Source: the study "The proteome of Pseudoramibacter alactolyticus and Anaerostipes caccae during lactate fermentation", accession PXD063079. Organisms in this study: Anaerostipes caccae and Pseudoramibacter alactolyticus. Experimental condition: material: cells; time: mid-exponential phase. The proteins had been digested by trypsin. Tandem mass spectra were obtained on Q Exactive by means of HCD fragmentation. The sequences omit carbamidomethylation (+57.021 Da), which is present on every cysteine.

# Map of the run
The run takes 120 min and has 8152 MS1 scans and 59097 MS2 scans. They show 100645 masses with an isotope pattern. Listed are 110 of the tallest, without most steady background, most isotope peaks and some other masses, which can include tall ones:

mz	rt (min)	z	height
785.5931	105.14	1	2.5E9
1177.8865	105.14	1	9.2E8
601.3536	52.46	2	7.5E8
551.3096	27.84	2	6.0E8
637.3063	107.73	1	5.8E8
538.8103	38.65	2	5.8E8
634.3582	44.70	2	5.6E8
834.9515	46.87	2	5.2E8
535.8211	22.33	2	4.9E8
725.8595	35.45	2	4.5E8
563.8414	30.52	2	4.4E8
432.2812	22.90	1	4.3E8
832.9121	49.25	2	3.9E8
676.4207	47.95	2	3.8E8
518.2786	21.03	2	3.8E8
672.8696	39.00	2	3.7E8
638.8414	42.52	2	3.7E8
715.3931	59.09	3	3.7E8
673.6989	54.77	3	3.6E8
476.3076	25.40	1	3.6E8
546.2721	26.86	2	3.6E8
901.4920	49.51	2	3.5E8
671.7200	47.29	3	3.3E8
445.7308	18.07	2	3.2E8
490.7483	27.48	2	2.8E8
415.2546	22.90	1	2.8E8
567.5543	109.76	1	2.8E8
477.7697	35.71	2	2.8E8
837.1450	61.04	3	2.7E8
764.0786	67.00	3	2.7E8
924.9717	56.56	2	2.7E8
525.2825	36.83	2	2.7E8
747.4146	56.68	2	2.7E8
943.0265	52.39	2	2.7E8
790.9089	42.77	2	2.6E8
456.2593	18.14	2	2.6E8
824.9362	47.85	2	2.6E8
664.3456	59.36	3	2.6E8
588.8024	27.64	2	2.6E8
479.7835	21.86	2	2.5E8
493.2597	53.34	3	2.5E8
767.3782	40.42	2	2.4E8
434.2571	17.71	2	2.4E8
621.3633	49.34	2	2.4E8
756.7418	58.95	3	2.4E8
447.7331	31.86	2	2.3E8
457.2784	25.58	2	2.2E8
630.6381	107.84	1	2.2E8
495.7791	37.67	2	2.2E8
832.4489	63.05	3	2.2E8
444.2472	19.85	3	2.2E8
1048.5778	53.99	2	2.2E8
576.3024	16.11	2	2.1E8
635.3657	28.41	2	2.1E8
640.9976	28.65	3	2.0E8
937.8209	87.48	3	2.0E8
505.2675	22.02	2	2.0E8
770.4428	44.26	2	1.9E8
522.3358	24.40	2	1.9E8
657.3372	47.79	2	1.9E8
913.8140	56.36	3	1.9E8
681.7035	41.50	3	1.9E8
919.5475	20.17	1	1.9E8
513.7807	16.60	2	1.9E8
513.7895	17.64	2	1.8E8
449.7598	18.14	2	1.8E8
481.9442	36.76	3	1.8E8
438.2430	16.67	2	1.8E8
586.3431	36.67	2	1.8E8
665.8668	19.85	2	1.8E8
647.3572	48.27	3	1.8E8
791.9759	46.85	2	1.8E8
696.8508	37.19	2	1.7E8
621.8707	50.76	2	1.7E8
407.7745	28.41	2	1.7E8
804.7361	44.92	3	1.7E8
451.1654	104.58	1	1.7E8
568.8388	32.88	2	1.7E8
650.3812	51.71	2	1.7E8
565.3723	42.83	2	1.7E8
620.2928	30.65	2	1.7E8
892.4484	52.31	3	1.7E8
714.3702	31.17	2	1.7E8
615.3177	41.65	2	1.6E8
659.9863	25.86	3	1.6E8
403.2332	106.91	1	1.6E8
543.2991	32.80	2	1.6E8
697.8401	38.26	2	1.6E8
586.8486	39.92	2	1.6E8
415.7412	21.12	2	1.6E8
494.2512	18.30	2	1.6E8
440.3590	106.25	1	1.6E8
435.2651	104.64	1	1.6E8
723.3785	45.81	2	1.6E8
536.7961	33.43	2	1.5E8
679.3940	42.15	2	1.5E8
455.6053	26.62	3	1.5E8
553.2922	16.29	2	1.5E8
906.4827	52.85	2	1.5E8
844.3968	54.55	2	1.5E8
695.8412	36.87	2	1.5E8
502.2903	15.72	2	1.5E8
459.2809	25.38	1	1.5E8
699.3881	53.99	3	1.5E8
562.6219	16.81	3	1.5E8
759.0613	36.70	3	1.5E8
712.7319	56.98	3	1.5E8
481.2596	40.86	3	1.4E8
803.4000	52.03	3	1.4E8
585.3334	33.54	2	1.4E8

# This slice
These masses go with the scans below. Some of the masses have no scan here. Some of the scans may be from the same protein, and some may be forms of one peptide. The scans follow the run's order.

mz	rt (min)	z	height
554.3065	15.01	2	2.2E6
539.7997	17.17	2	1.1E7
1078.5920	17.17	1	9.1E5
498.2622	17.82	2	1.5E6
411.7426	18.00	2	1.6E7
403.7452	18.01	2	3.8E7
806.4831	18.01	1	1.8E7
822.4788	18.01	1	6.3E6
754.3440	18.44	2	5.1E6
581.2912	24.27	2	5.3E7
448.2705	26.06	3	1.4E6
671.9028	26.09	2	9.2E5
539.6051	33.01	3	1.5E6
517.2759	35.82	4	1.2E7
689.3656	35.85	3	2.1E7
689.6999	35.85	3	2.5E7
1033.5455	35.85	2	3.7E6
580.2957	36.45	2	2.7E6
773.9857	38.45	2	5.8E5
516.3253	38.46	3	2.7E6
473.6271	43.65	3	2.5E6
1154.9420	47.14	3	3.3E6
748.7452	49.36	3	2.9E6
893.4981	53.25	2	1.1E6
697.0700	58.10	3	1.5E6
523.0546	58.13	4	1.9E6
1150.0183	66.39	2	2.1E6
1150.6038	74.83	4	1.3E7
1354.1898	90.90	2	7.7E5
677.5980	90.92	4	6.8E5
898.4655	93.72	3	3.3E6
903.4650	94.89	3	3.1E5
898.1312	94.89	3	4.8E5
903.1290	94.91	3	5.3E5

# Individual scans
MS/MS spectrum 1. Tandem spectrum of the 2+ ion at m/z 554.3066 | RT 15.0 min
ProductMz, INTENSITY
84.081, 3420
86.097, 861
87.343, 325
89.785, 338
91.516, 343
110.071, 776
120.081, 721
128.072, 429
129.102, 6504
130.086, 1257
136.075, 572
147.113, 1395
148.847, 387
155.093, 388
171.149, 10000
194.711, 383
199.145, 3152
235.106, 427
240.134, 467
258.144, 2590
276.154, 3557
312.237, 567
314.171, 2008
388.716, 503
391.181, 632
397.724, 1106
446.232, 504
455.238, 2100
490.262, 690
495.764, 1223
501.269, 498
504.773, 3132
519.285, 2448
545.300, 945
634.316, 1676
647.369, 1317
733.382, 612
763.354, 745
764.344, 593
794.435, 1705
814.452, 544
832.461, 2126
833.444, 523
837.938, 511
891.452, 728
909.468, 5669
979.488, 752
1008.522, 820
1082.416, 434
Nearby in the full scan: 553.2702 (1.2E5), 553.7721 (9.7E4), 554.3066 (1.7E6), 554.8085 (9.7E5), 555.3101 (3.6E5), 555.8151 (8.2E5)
ID: VVDFKKDEK
Estimated confidence: 99%
Lower-ranked matches: none in contention
Fragment ions:
y1	147.113
y2	276.154
y3	391.181
y4	519.285
y5	647.369
y6	794.435
y6(2+)	397.724
y7	909.468
y7(2+)	455.238
y8	1008.522
y8(2+)	504.773
b2	199.145
b3	314.171
b7	832.461
y1-H2O	129.102
y1-NH3	130.086
y2-H2O	258.144
y4-H2O	501.269
y6-H2O(2+)	388.716
y7-H2O	891.452
y7-H2O(2+)	446.232
y8-H2O(2+)	495.764
b7-H2O	814.452
a2	171.149
p-H2O(2+)	545.300
immonium K-NH3	84.081
immonium F	120.081

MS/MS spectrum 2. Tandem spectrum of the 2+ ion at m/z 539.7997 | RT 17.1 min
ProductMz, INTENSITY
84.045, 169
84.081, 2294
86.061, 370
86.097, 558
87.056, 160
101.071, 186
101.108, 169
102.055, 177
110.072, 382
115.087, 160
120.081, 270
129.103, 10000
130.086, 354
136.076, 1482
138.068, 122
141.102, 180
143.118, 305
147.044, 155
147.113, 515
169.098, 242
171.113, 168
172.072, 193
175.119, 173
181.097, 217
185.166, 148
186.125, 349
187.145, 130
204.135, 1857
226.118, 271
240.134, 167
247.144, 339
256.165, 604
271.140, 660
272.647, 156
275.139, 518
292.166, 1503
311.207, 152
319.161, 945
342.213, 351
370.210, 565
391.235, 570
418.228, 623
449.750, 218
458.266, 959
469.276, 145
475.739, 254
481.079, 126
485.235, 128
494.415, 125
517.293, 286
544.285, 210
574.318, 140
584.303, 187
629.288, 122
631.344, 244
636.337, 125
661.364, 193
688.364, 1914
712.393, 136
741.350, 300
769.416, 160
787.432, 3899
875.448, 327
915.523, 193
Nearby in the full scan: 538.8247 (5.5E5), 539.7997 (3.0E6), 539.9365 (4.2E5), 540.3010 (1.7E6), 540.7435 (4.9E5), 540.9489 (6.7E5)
ID: YKVGNVVDGK
Estimated confidence: 99%
Lower-ranked matches: none in contention
Fragment ions:
y1	147.113
y2	204.135
y3	319.161
y4	418.228
y5	517.293
y6	631.344
y7	688.364
y8	787.432
y9	915.523
y9(2+)	458.266
b2	292.166
b3	391.235
b6	661.364
b8	875.448
y1-H2O	129.103
y1-NH3	130.086
y2-H2O	186.125
y8-H2O	769.416
y9-NH3(2+)	449.750
b2-NH3	275.139
b5-H2O	544.285
b5-H2O(2+)	272.647
internal-GN	172.072
internal-VGN	271.140
internal-VGNV	370.210
immonium K-NH3	84.081
immonium N	87.056
immonium K	101.108
immonium Y	136.076

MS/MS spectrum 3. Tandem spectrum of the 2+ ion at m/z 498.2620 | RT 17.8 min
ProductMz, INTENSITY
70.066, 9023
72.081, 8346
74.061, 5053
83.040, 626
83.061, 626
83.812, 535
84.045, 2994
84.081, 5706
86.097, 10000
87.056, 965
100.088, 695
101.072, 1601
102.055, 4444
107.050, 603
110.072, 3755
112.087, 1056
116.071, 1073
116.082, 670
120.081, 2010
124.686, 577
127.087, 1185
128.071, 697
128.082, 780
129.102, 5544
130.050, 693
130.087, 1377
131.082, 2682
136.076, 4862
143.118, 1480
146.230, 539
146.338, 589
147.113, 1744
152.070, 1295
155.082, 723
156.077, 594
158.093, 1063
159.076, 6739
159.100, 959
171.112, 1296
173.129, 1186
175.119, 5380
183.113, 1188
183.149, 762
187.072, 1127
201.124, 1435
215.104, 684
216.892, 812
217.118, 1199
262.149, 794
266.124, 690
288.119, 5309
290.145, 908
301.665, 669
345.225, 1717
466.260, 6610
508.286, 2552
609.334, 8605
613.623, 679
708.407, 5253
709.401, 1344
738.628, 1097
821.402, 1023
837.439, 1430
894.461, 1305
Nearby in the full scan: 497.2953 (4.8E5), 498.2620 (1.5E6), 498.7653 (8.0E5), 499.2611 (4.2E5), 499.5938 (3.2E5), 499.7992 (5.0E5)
ID: TGEVTYAVR
Estimated confidence: 99%
Lower-ranked matches: none in contention
Fragment ions:
y1	175.119
y3	345.225
y4	508.286
y5	609.334
y6	708.407
y7	837.439
y8	894.461
b2	159.076
b3	288.119
b8	821.402
y1-NH3	158.093
a1	74.061
a2	131.082
internal-AV-CO	143.118
internal-AV	171.112
internal-VT-CO	173.129
internal-VT-H2O	183.113
internal-GE	187.072
internal-VT	201.124
immonium V	72.081
immonium E-H2O	84.045
immonium E	102.055
immonium R-NH3	112.087
immonium Y	136.076

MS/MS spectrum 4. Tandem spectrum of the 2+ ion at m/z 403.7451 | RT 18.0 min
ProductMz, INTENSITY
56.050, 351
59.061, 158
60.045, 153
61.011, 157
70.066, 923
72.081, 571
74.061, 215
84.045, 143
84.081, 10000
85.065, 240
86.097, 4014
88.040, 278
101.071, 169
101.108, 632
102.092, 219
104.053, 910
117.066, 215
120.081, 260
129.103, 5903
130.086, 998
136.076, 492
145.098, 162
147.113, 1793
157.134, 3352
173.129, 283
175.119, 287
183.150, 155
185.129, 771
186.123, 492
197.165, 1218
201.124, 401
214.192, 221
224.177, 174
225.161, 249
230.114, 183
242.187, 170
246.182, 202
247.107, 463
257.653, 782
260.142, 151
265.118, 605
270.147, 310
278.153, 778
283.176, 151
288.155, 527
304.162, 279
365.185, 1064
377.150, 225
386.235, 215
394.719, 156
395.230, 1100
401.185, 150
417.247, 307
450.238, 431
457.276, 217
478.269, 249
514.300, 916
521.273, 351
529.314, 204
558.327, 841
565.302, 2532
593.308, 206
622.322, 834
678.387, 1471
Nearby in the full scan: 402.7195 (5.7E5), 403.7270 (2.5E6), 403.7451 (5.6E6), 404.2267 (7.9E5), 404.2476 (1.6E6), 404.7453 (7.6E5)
ID: KISLSMK
Estimated confidence: 99%
Lower-ranked matches: none in contention
Fragment ions:
y1	147.113
y2	278.153
y3	365.185
y4	478.269
y5	565.302
y6	678.387
b2	242.187
y1-H2O	129.103
y1-NH3	130.086
y2-H2O	260.142
b2-H2O	224.177
b2-NH3	225.161
a1	101.108
a2	214.192
p-NH3(2+)	395.230
internal-SLS-H2O	270.147
internal-SLS	288.155
immonium S	60.045
immonium K-NH3	84.081
immonium L/I	86.097
immonium M	104.053

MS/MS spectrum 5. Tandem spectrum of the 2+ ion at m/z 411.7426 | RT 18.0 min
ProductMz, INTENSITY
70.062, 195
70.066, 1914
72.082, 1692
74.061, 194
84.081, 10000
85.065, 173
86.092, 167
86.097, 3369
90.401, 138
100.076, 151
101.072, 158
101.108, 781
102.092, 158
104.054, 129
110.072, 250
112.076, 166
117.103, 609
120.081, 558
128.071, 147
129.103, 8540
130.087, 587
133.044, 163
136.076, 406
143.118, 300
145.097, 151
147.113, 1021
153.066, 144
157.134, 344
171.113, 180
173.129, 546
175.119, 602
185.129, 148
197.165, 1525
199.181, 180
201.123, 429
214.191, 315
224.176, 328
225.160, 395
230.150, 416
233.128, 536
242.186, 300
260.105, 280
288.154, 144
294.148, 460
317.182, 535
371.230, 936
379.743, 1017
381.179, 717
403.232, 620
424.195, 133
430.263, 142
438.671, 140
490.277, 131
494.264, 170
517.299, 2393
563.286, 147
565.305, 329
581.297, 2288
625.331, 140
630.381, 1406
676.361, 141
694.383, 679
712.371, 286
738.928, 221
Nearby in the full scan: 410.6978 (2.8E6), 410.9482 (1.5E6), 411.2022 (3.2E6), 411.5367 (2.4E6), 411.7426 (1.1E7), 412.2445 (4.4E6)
Relative to scan 4, this peptide measures about 16.00 Da heavier. The peaks in common include scan 4's b2 and y1. Moved by the same mass: that scan's y2 to 294.148, y3 to 381.179, y4 to 494.264, y5 to 581.297, y6 to 694.383.
ID: KISLSM[+15.9949]K
Estimated confidence: 99%
Lower-ranked matches: none in contention
Fragment ions:
y1	147.113
y2	294.148
y3	381.179
y4	494.264
y5	581.297
y6	694.383
b2	242.186
b6	676.361
y1-H2O	129.103
y1-NH3	130.087
y2-CH4SO	230.150
y3-CH4SO	317.182
y4-CH4SO	430.263
y5-CH4SO	517.299
y5-H2O	563.286
y6-CH4SO	630.381
b2-H2O	224.176
b2-NH3	225.160
a1	101.108
a2	214.191
p-CH4SO(2+)	379.743
p-NH3(2+)	403.232
internal-SLS	288.154
immonium K-NH3	84.081
immonium L/I	86.097
immonium M	104.054

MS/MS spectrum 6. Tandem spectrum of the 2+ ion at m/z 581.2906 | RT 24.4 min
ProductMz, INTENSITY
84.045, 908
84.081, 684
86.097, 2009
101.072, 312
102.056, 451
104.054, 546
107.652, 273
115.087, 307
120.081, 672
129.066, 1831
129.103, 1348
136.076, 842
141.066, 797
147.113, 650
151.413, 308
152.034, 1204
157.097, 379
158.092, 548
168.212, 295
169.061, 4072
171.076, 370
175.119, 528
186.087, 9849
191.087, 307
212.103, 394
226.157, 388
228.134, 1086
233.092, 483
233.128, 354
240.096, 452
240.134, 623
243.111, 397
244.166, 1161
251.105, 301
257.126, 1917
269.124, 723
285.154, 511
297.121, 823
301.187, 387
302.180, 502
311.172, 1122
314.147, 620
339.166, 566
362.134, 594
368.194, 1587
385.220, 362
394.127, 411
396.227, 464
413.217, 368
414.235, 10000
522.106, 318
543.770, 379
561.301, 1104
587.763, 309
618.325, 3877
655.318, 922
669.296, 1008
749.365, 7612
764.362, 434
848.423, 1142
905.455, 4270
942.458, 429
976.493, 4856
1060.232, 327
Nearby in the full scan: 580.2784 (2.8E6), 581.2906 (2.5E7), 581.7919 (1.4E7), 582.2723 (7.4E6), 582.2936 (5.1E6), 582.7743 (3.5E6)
ID: unidentified

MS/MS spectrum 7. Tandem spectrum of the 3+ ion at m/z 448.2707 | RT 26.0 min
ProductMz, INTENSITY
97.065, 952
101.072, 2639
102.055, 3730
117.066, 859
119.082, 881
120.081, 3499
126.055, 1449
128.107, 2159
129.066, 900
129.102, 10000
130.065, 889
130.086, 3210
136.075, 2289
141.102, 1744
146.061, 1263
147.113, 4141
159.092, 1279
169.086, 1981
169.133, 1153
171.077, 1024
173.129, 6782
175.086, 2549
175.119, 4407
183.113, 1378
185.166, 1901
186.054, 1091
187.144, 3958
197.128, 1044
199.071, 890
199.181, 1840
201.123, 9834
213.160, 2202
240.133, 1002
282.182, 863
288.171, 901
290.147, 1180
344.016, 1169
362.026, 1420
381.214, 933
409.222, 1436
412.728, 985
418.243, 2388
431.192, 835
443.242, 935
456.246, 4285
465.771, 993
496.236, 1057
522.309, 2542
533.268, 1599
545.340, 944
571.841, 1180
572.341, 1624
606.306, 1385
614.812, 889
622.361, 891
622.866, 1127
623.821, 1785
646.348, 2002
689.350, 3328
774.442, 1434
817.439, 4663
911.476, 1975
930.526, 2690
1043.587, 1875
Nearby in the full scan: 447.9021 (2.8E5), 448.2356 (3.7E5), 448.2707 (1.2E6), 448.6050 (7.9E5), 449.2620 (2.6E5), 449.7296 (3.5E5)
ID: VTVLIKDIQGEK
Estimated confidence: 99%
Lower-ranked matches: none in contention
Fragment ions:
y1	147.113
y6	689.350
y7	817.439
y7(2+)	409.222
y8	930.526
y8(2+)	465.771
y9(2+)	522.309
y10(2+)	571.841
y11(2+)	622.361
b2	201.123
y1-H2O	129.102
y1-NH3	130.086
b2-H2O	183.113
b3-H2O	282.182
a2	173.129
immonium Q	101.072
immonium E	102.055
y10(2+) 13C	572.341
y11(2+) 13C	622.866

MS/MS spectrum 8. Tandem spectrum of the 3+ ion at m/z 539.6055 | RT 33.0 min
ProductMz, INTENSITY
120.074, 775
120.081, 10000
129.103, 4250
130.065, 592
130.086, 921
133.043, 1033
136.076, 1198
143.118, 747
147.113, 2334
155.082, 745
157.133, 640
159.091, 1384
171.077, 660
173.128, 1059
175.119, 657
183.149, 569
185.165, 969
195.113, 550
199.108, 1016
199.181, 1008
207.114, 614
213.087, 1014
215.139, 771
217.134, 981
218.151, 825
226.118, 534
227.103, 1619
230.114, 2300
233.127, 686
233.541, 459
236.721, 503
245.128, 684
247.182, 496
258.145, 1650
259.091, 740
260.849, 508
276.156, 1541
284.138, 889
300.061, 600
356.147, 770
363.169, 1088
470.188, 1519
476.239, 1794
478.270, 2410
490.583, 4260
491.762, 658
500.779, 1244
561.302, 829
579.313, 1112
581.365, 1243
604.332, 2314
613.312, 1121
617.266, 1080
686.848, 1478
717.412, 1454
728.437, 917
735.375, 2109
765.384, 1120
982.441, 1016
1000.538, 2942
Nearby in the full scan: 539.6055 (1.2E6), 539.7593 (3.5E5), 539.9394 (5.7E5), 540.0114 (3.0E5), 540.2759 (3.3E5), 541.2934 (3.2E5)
ID: FPEENPWLKAEEK
Estimated confidence: 99%
Lower-ranked matches: none in contention
Fragment ions:
y1	147.113
y2	276.156
y4	476.239
y5	604.332
y6	717.412
y8	1000.538
y8(2+)	500.779
y11(2+)	686.848
y12(2+)	735.375
y12(3+)	490.583
b2	245.128
b5	617.266
y1-H2O	129.103
y1-NH3	130.086
y2-H2O	258.145
y8-H2O(2+)	491.762
y10-H2O(2+)	613.312
a2	217.134
internal-PE-CO	199.108
internal-PE	227.103
internal-EE	259.091
internal-PW	284.138
internal-PEE	356.147
internal-PEEN	470.188
immonium F	120.081
immonium W	159.091

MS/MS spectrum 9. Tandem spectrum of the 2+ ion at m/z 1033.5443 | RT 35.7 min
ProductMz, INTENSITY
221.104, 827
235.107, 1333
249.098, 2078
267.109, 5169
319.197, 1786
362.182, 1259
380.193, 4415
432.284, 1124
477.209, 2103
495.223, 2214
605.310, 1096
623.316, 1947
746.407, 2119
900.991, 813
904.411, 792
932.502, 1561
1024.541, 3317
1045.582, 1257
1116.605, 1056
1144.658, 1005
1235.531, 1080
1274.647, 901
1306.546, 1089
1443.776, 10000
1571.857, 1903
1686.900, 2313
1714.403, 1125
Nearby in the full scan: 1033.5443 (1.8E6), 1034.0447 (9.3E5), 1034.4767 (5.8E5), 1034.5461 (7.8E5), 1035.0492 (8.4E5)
ID: EHIDKPSDVLSVGQEITAK
Estimated confidence: 99%
Lower-ranked matches: none in contention
Fragment ions:
y3	319.197
y4	432.284
y7	746.407
y9	932.502
y10	1045.582
y11	1144.658
y14	1443.776
y15	1571.857
y16	1686.900
b2	267.109
b3	380.193
b4	495.223
b5	623.316
b2-H2O	249.098
b3-H2O	362.182
b4-H2O	477.209
b5-H2O	605.310
b8-H2O	904.411
p-H2O(2+)	1024.541

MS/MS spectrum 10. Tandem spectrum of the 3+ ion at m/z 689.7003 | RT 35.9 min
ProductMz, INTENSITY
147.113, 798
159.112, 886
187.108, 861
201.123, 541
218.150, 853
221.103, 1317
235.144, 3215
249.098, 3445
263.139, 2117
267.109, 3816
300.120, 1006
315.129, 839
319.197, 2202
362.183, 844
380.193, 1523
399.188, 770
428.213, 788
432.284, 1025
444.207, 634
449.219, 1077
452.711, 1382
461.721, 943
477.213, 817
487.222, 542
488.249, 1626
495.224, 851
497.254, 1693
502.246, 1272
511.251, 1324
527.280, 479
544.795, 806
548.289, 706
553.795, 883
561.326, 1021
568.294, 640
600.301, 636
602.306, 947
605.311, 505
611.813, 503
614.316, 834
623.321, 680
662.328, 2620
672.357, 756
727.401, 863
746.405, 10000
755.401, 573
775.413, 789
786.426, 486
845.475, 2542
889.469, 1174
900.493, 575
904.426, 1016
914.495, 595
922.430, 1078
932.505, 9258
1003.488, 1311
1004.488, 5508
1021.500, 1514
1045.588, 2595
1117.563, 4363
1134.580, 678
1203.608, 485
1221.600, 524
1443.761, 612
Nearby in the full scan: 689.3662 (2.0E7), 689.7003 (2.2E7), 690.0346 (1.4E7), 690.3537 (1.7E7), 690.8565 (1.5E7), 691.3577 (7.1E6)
ID: EHIDKPSDVLSVGQEITAK as its M+1 isotope
Estimated confidence: 99%
Lower-ranked matches: none in contention
Fragment ions:
y1	147.113
y2	218.150
y3	319.197
y4	432.284
y5	561.326
y7	746.405
y8	845.475
y9	932.505
y10	1045.588
y14	1443.761
y15(2+)	786.426
y17(2+)	900.493
b2	267.109
b3	380.193
b4	495.224
b5	623.321
b8	922.430
b8(2+)	461.721
b9	1021.500
b9(2+)	511.251
b10	1134.580
b11	1221.600
y2-NH3	201.123
y6-NH3	672.357
y9-H2O	914.495
b2-H2O	249.098
b3-H2O	362.183
b4-H2O	477.213
b5-H2O	605.311
b8-H2O	904.426
b8-H2O(2+)	452.711
b9-H2O	1003.488
b9-H2O(2+)	502.246
b10-NH3	1117.563
b11-H2O	1203.608
b11-H2O(2+)	602.306
internal-SV-CO	159.112
internal-SV	187.108
internal-PSD	300.120
internal-GQE	315.129
internal-PSDV	399.188
internal-DKPS	428.213
b9-H2O 13C	1004.488

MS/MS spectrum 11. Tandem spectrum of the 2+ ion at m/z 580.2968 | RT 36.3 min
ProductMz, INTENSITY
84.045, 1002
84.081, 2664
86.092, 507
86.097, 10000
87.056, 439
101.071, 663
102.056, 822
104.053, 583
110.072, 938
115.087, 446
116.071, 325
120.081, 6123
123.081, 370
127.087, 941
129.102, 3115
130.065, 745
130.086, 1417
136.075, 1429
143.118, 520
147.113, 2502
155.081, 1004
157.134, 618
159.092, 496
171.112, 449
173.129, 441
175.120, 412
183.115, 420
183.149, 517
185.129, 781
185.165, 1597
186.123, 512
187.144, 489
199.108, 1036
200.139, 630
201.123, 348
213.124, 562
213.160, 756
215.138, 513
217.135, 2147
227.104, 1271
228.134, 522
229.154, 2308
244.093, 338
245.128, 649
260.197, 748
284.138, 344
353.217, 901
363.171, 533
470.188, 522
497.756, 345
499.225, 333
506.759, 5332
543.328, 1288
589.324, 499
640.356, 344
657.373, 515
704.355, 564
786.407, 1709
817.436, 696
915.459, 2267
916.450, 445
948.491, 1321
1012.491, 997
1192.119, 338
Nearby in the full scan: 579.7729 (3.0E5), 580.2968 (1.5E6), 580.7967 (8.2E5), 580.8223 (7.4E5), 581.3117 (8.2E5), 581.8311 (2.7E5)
Compared with scan 8, the neutral mass is about 457.22 Da lighter. Recurring here: scan 8's b2 and y1. Moved by the same mass, divided by the ion's charge: that scan's y6 to 260.197 (y2 here), y8 to 543.328 (y4 here), y12(2+) to 506.759 (y8(2+) here).
ID: FPEENPWLK
Estimated confidence: 99%
Lower-ranked matches: none in contention
Fragment ions:
y1	147.113
y2	260.197
y4	543.328
y5	657.373
y6	786.407
y7	915.459
y8(2+)	506.759
b2	245.128
y1-H2O	129.102
y1-NH3	130.086
y8-H2O(2+)	497.756
a2	217.135
internal-PE-CO	199.108
internal-PE	227.104
internal-EN	244.093
internal-PW	284.138
internal-PEEN	470.188
immonium E-H2O	84.045
immonium K-NH3	84.081
immonium L/I	86.097
immonium N	87.056
immonium E	102.056
immonium F	120.081
immonium W	159.092

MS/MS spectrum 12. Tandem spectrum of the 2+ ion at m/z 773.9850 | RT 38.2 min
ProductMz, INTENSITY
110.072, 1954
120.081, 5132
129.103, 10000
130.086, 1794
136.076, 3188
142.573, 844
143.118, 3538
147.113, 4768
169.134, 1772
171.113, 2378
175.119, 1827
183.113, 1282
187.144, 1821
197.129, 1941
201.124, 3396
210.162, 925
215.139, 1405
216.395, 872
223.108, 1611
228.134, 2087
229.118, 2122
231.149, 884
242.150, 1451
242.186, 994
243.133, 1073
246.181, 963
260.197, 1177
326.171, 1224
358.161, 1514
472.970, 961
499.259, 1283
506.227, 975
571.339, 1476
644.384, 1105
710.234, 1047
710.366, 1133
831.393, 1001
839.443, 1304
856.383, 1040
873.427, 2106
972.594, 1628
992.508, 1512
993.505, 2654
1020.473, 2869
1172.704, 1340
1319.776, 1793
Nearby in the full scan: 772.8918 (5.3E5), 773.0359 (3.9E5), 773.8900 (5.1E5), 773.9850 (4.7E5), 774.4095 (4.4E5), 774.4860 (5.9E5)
ID: KVFSIGDKVTVLIK
Estimated confidence: 90%
Lower-ranked matches: none in contention
Fragment ions:
y1	147.113
y2	260.197
y9	972.594
y11	1172.704
y12	1319.776
b12(2+)	644.384
y1-H2O	129.103
y1-NH3	130.086
y2-H2O	242.186
b2-H2O	210.162
immonium F	120.081

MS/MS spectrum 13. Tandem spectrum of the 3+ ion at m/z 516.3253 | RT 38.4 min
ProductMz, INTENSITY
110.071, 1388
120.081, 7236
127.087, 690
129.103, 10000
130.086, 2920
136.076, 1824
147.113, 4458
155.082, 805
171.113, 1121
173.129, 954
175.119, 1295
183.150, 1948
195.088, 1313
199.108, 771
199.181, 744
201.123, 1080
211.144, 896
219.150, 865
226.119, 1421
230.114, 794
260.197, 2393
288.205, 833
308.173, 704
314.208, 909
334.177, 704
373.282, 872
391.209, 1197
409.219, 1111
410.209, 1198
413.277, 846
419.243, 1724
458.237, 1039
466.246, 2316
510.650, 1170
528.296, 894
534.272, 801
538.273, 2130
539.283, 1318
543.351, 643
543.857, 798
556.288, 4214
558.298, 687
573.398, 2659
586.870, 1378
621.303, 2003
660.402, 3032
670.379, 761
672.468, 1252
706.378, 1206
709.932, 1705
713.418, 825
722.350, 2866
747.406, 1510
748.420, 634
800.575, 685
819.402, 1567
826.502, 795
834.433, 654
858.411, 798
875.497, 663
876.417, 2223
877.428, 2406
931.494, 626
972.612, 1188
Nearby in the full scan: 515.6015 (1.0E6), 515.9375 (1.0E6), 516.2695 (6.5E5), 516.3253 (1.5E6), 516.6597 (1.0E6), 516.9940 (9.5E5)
Same neutral mass as scan 12, in a different charge state and at about the same time. The peaks in common include that scan's y1, y2 and y9.
ID: KVFSIGDKVTVLIK
Estimated confidence: 99%
Lower-ranked matches: none in contention
Fragment ions:
y1	147.113
y2	260.197
y3	373.282
y5	573.398
y6	672.468
y9	972.612
y10(2+)	543.351
y11(2+)	586.870
y12(2+)	660.402
y13(2+)	709.932
b7	747.406
b8	875.497
y1-H2O	129.103
y1-NH3	130.086
b2-NH3	211.144
p-NH3(3+)	510.650
internal-TVL	314.208
internal-VFS	334.177
internal-VTVL	413.277
immonium F	120.081
y10(2+) 13C	543.857
Looks chimeric with: HGITFIGPTSDIMR (3+, m/z 515.60): y1 175.119, b2 195.088, b3 308.173, b4 409.219, y3 419.243, y4 534.272, b5 556.288, y5 621.303, y6 722.350, y7 819.402

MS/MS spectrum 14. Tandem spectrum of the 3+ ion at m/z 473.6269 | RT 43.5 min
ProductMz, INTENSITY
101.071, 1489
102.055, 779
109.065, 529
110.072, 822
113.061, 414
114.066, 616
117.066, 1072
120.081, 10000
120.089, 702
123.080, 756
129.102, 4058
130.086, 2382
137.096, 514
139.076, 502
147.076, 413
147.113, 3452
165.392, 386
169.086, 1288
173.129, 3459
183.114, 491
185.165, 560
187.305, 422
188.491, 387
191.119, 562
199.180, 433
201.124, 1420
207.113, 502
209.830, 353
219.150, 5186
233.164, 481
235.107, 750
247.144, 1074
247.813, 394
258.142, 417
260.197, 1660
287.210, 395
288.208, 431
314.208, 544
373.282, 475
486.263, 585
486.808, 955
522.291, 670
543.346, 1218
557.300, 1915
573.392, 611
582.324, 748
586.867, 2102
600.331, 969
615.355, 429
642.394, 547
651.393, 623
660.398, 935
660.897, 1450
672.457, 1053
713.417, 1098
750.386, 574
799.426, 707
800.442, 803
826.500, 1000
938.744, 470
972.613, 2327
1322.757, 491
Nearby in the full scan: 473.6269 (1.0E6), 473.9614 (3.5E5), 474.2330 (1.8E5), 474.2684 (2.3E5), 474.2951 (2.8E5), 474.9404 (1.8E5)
Compared with scan 13, this peptide measures about 128.10 Da lighter. Shared peaks include scan 13's y2, y3, y5, y6, y9, y10(2+), y11(2+) and y12(2+).
ID: VFSIGDKVTVLIK
Estimated confidence: 99%
Lower-ranked matches: none in contention
Fragment ions:
y1	147.113
y2	260.197
y3	373.282
y5	573.392
y6	672.457
y9	972.613
y9(2+)	486.808
y10(2+)	543.346
y11(2+)	586.867
y12(2+)	660.398
b2	247.144
y1-H2O	129.102
y1-NH3	130.086
y12-H2O(2+)	651.393
b5-H2O	486.263
a2	219.150
internal-SI-CO	173.129
internal-SI-H2O	183.114
internal-SI	201.124
internal-FS-CO	207.113
internal-FS	235.107
internal-TVL	314.208
immonium F	120.081
y12(2+) 13C	660.897

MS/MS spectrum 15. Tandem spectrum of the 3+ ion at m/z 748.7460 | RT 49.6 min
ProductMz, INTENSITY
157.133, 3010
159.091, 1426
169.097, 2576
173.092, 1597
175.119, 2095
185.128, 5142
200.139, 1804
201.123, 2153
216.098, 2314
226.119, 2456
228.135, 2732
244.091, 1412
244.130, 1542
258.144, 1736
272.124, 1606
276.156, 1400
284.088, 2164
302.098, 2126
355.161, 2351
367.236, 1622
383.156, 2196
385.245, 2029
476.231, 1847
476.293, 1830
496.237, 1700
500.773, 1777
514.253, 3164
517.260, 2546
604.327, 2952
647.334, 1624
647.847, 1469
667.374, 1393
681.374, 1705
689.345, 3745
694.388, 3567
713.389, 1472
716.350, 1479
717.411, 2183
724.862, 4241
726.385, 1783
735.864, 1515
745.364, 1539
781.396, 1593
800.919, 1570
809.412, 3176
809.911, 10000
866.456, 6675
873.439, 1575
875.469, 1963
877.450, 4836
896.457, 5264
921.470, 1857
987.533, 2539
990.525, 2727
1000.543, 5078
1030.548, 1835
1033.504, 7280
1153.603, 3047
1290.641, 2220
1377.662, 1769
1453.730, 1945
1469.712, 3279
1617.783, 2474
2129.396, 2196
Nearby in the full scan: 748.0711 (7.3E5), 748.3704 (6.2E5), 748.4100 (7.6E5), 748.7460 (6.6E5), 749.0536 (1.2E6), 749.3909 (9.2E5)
ID: IALSLKFPEENPWLKAEEK as its M+2 isotope
Estimated confidence: 55%
Lower-ranked matches: IALSLKFPEEN[+0.9840]PWLKAEEK as its M+1 isotope (35%)
Fragment ions, taking the likeliest candidate:
y2	276.156
y4	476.231
y5	604.327
y6	717.411
y8	1000.543
y8(2+)	500.773
y12	1469.712
b2	185.128
b4	385.245
y2-H2O	258.144
b4-H2O	367.236
b15-NH3(2+)	875.469
a2	157.133
immonium W	159.091

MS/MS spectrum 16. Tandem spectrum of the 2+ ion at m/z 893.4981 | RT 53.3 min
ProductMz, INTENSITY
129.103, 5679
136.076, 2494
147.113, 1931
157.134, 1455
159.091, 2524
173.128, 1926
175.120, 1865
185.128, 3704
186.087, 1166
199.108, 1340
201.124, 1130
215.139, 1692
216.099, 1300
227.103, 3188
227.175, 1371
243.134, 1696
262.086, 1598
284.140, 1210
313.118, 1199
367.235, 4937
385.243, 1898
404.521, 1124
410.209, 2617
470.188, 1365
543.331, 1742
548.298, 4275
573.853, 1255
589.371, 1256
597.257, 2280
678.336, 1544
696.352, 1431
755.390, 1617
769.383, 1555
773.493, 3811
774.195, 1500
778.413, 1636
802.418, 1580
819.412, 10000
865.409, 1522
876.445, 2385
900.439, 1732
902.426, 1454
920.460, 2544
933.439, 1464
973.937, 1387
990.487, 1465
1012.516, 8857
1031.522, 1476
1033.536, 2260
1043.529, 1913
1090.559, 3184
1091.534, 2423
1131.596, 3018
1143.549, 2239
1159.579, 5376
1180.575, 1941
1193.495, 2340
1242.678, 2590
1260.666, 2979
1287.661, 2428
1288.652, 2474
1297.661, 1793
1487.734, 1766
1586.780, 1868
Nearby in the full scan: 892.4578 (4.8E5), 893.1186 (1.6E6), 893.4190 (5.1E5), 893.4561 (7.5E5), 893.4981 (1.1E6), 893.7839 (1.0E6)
ID: IALSLKFPEENPWLK as its M+1 isotope
Estimated confidence: 90%
Lower-ranked matches: none in contention
Fragment ions:
y1	147.113
y4	543.331
y8	1012.516
y9	1159.579
y10	1287.661
b2	185.128
b4	385.243
b7	773.493
b11	1242.678
y1-H2O	129.103
y6-NH3	769.383
b4-H2O	367.235
a2	157.134
internal-PEEN	470.188
immonium W	159.091

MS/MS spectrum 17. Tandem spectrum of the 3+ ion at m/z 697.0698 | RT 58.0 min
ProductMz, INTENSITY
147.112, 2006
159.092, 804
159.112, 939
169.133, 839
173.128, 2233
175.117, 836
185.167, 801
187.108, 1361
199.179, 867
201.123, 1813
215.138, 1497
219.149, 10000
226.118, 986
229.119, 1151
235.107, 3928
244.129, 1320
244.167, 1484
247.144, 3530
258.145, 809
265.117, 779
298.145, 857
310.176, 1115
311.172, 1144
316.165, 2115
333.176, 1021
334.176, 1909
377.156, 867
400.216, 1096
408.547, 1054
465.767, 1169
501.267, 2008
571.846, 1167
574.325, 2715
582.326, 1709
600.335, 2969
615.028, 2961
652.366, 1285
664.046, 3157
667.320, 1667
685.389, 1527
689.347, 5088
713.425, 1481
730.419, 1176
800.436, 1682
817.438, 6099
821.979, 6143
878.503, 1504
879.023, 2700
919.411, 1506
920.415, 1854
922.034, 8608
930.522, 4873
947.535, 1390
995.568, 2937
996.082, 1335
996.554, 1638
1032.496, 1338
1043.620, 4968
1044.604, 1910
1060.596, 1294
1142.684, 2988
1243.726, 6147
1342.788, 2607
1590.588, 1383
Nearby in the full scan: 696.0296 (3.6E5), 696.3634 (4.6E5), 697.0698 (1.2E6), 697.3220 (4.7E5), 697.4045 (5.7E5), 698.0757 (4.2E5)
Compared with scan 14, the neutral mass is about 670.33 Da heavier. Recurring here: scan 14's b2 and y1. Shifted by that mass, divided by the ion's charge: scan 14's y2 to 930.522 (y8 here), y3 to 1043.620 (y9 here), y5 to 1243.726 (y11 here), y6 to 1342.788 (y12 here), y9(2+) to 821.979 (y15(2+) here).
ID: VFSIGDKVTVLIKDIQGEK
Estimated confidence: 99%
Lower-ranked matches: none in contention
Fragment ions:
y1	147.112
y3	333.176
y5	574.325
y6	689.347
y7	817.438
y8	930.522
y8(2+)	465.767
y9	1043.620
y10	1142.684
y10(2+)	571.846
y11	1243.726
y12	1342.788
y15(2+)	821.979
y16(2+)	878.503
y17(2+)	922.034
y18(2+)	995.568
y18(3+)	664.046
b2	247.144
b3	334.176
b9	947.535
b16(2+)	879.023
y2-H2O	258.145
y7-H2O(2+)	400.216
b3-H2O	316.165
a2	219.149
internal-SI-CO	173.128
internal-SI	201.123
internal-DI	229.119
internal-FS	235.107
internal-DK	244.129

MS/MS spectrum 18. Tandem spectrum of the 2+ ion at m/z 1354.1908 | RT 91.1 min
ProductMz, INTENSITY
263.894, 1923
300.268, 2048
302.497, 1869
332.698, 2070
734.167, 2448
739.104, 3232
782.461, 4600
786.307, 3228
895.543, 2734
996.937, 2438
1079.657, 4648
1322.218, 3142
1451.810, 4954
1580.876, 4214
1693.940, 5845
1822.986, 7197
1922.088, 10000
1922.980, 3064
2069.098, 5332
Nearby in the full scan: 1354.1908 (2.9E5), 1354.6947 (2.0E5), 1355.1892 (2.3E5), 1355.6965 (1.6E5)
ID: M[+15.9949]TDFGAFVELESGIDALLHVSQIAK
Estimated confidence: 90%
Lower-ranked matches: none in contention
Fragment ions:
y7	782.461
y8	895.543
y10	1079.657
y14	1451.810
y15	1580.876
y16	1693.940
y17	1822.986
y18	1922.088
y19	2069.098
b7	786.307

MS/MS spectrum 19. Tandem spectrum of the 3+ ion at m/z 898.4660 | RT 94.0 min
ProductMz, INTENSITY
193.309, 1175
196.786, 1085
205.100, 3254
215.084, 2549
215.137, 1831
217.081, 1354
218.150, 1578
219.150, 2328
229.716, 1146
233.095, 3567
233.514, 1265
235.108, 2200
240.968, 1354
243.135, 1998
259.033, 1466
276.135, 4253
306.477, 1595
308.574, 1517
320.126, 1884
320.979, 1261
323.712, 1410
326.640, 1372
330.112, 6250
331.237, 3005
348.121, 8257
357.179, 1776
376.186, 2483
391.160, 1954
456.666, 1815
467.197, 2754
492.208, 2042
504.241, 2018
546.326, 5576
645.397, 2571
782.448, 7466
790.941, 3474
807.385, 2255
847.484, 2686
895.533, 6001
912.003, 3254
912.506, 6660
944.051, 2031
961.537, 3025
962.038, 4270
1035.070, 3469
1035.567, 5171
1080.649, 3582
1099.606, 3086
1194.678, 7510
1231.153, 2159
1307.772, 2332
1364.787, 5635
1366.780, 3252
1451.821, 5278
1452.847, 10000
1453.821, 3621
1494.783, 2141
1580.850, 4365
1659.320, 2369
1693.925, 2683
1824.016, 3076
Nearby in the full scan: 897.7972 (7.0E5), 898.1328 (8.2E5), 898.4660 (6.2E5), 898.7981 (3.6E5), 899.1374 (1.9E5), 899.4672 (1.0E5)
ID: MTDFGAFVELESGIDALLHVSQIAK as its M+2 isotope
Estimated confidence: 99%
Lower-ranked matches: none in contention
Fragment ions:
y2	218.150
y3	331.237
y5	546.326
y6	645.397
y7	782.448
y8	895.533
y11	1194.678
y12	1307.772
y13	1364.787
y14	1451.821
y15	1580.850
y15(2+)	790.941
y16	1693.925
y16(2+)	847.484
y17(2+)	912.003
y18(2+)	961.537
y19(2+)	1035.070
b2	233.095
b3	348.121
b2-H2O	215.084
b3-H2O	330.112
a2	205.100
a3	320.126
internal-EL-CO	215.137
internal-TD	217.081
internal-EL	243.135
internal-FGA	276.135
internal-GIDA	357.179
internal-FVE	376.186
internal-DFGA	391.160
y17(2+) 13C	912.506
y18(2+) 13C	962.038
y19(2+) 13C	1035.567

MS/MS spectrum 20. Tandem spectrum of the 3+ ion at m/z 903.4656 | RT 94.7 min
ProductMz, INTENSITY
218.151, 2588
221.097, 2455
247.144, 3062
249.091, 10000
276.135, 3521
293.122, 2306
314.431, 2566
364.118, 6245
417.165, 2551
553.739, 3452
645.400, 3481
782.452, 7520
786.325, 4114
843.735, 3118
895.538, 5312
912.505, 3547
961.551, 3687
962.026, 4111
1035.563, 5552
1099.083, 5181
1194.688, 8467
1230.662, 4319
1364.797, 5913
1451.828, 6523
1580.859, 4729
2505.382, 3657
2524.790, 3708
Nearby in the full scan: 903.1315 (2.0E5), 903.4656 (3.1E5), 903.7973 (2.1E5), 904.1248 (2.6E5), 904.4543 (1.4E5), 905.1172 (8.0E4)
ID: M[+15.9949]TDFGAFVELESGIDALLHVSQIAK as its M+1 isotope
Estimated confidence: 99%
Lower-ranked matches: none in contention
Fragment ions:
y2	218.151
y6	645.400
y7	782.452
y8	895.538
y11	1194.688
y13	1364.797
y14	1451.828
y15	1580.859
y18(2+)	961.551
b2	249.091
b3	364.118
b7	786.325
a2	221.097
internal-FV	247.144
internal-FGA	276.135

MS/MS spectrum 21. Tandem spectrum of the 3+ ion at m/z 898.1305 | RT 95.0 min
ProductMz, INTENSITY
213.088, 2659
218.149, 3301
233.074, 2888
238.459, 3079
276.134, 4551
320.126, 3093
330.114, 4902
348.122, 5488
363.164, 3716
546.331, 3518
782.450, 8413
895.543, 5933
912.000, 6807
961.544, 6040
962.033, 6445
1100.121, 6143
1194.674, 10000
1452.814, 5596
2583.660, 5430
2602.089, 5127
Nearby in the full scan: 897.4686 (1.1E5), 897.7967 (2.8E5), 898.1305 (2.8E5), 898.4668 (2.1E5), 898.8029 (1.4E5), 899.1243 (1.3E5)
ID: MTDFGAFVELESGIDALLHVSQIAK as its M+1 isotope
Estimated confidence: 90%
Lower-ranked matches: none in contention
Fragment ions:
y2	218.149
y5	546.331
y7	782.450
y8	895.543
y11	1194.674
y17(2+)	912.000
y18(2+)	961.544
b3	348.122
b3-H2O	330.114
a3	320.126
internal-FGA	276.134

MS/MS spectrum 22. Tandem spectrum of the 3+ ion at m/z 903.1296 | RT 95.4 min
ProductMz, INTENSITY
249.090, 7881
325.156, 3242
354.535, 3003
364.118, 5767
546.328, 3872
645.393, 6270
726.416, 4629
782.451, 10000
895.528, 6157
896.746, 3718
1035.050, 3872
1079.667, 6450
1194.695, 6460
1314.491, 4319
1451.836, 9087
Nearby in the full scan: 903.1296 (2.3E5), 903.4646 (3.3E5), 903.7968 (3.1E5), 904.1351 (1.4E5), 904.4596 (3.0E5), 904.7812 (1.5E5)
The same neutral mass as scan 18, in a different charge state, but 4 min later. Recurring here: that scan's y7, y8, y10 and y14.
ID: M[+15.9949]TDFGAFVELESGIDALLHVSQIAK
Estimated confidence: 90%
Lower-ranked matches: none in contention
Fragment ions:
y5	546.328
y6	645.393
y7	782.451
y8	895.528
y10	1079.667
y11	1194.695
y14	1451.836
y14(2+)	726.416
y19(2+)	1035.050
b2	249.090
b3	364.118

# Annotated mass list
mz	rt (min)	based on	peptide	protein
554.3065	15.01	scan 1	VVDFKKDEK	ispH
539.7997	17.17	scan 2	YKVGNVVDGK	ispH
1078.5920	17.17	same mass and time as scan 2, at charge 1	YKVGNVVDGK	ispH
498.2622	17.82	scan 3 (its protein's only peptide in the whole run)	TGEVTYAVR	DAK2 domain fusion protein YloV (E6MJ99) (rests on one peptide)
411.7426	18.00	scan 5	KISLSM[+15.9949]K	ispH
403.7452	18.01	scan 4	KISLSMK	ispH
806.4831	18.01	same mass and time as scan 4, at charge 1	KISLSMK	ispH
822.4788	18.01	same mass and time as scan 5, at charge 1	KISLSM[+15.9949]K	ispH
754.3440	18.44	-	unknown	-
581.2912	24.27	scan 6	unknown	-
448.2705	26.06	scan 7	VTVLIKDIQGEK	ispH
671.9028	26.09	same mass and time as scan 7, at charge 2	VTVLIKDIQGEK	ispH
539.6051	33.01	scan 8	FPEENPWLKAEEK	ispH
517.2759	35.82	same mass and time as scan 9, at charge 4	EHIDKPSDVLSVGQEITAK	ispH
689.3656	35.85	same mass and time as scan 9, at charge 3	EHIDKPSDVLSVGQEITAK	ispH
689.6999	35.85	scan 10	EHIDKPSDVLSVGQEITAK as its M+1 isotope	ispH
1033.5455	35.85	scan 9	EHIDKPSDVLSVGQEITAK	ispH
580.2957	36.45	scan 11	FPEENPWLK	ispH
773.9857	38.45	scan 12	KVFSIGDKVTVLIK	ispH
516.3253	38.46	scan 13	KVFSIGDKVTVLIK	ispH
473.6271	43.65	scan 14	VFSIGDKVTVLIK	ispH
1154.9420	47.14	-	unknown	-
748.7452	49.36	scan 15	IALSLKFPEENPWLKAEEK as its M+2 isotope (uncertain)	ispH
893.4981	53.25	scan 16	IALSLKFPEENPWLK as its M+1 isotope	ispH
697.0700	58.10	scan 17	VFSIGDKVTVLIKDIQGEK	ispH
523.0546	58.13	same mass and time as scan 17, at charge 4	VFSIGDKVTVLIKDIQGEK	ispH
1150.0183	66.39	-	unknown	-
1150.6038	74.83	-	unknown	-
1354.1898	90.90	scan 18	M[+15.9949]TDFGAFVELESGIDALLHVSQIAK	ispH
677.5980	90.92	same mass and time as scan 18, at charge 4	M[+15.9949]TDFGAFVELESGIDALLHVSQIAK	ispH
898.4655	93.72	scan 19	MTDFGAFVELESGIDALLHVSQIAK as its M+2 isotope	ispH
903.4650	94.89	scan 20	M[+15.9949]TDFGAFVELESGIDALLHVSQIAK as its M+1 isotope	ispH
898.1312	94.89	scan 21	MTDFGAFVELESGIDALLHVSQIAK as its M+1 isotope	ispH
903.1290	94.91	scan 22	M[+15.9949]TDFGAFVELESGIDALLHVSQIAK	ispH

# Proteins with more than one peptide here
- Scans 1, 2, 4, 5, 7, 8, 9, 10, 11, 12, 13, 14, 15, 16, 17, 18, 19, 20, 21 and 22: 13 peptides of 4-hydroxy-3-methylbut-2-enyl diphosphate reductase (ispH, B0MJ43, Anaerostipes caccae). These scans cover residues 511-559 and 563-622 of its 633 residues.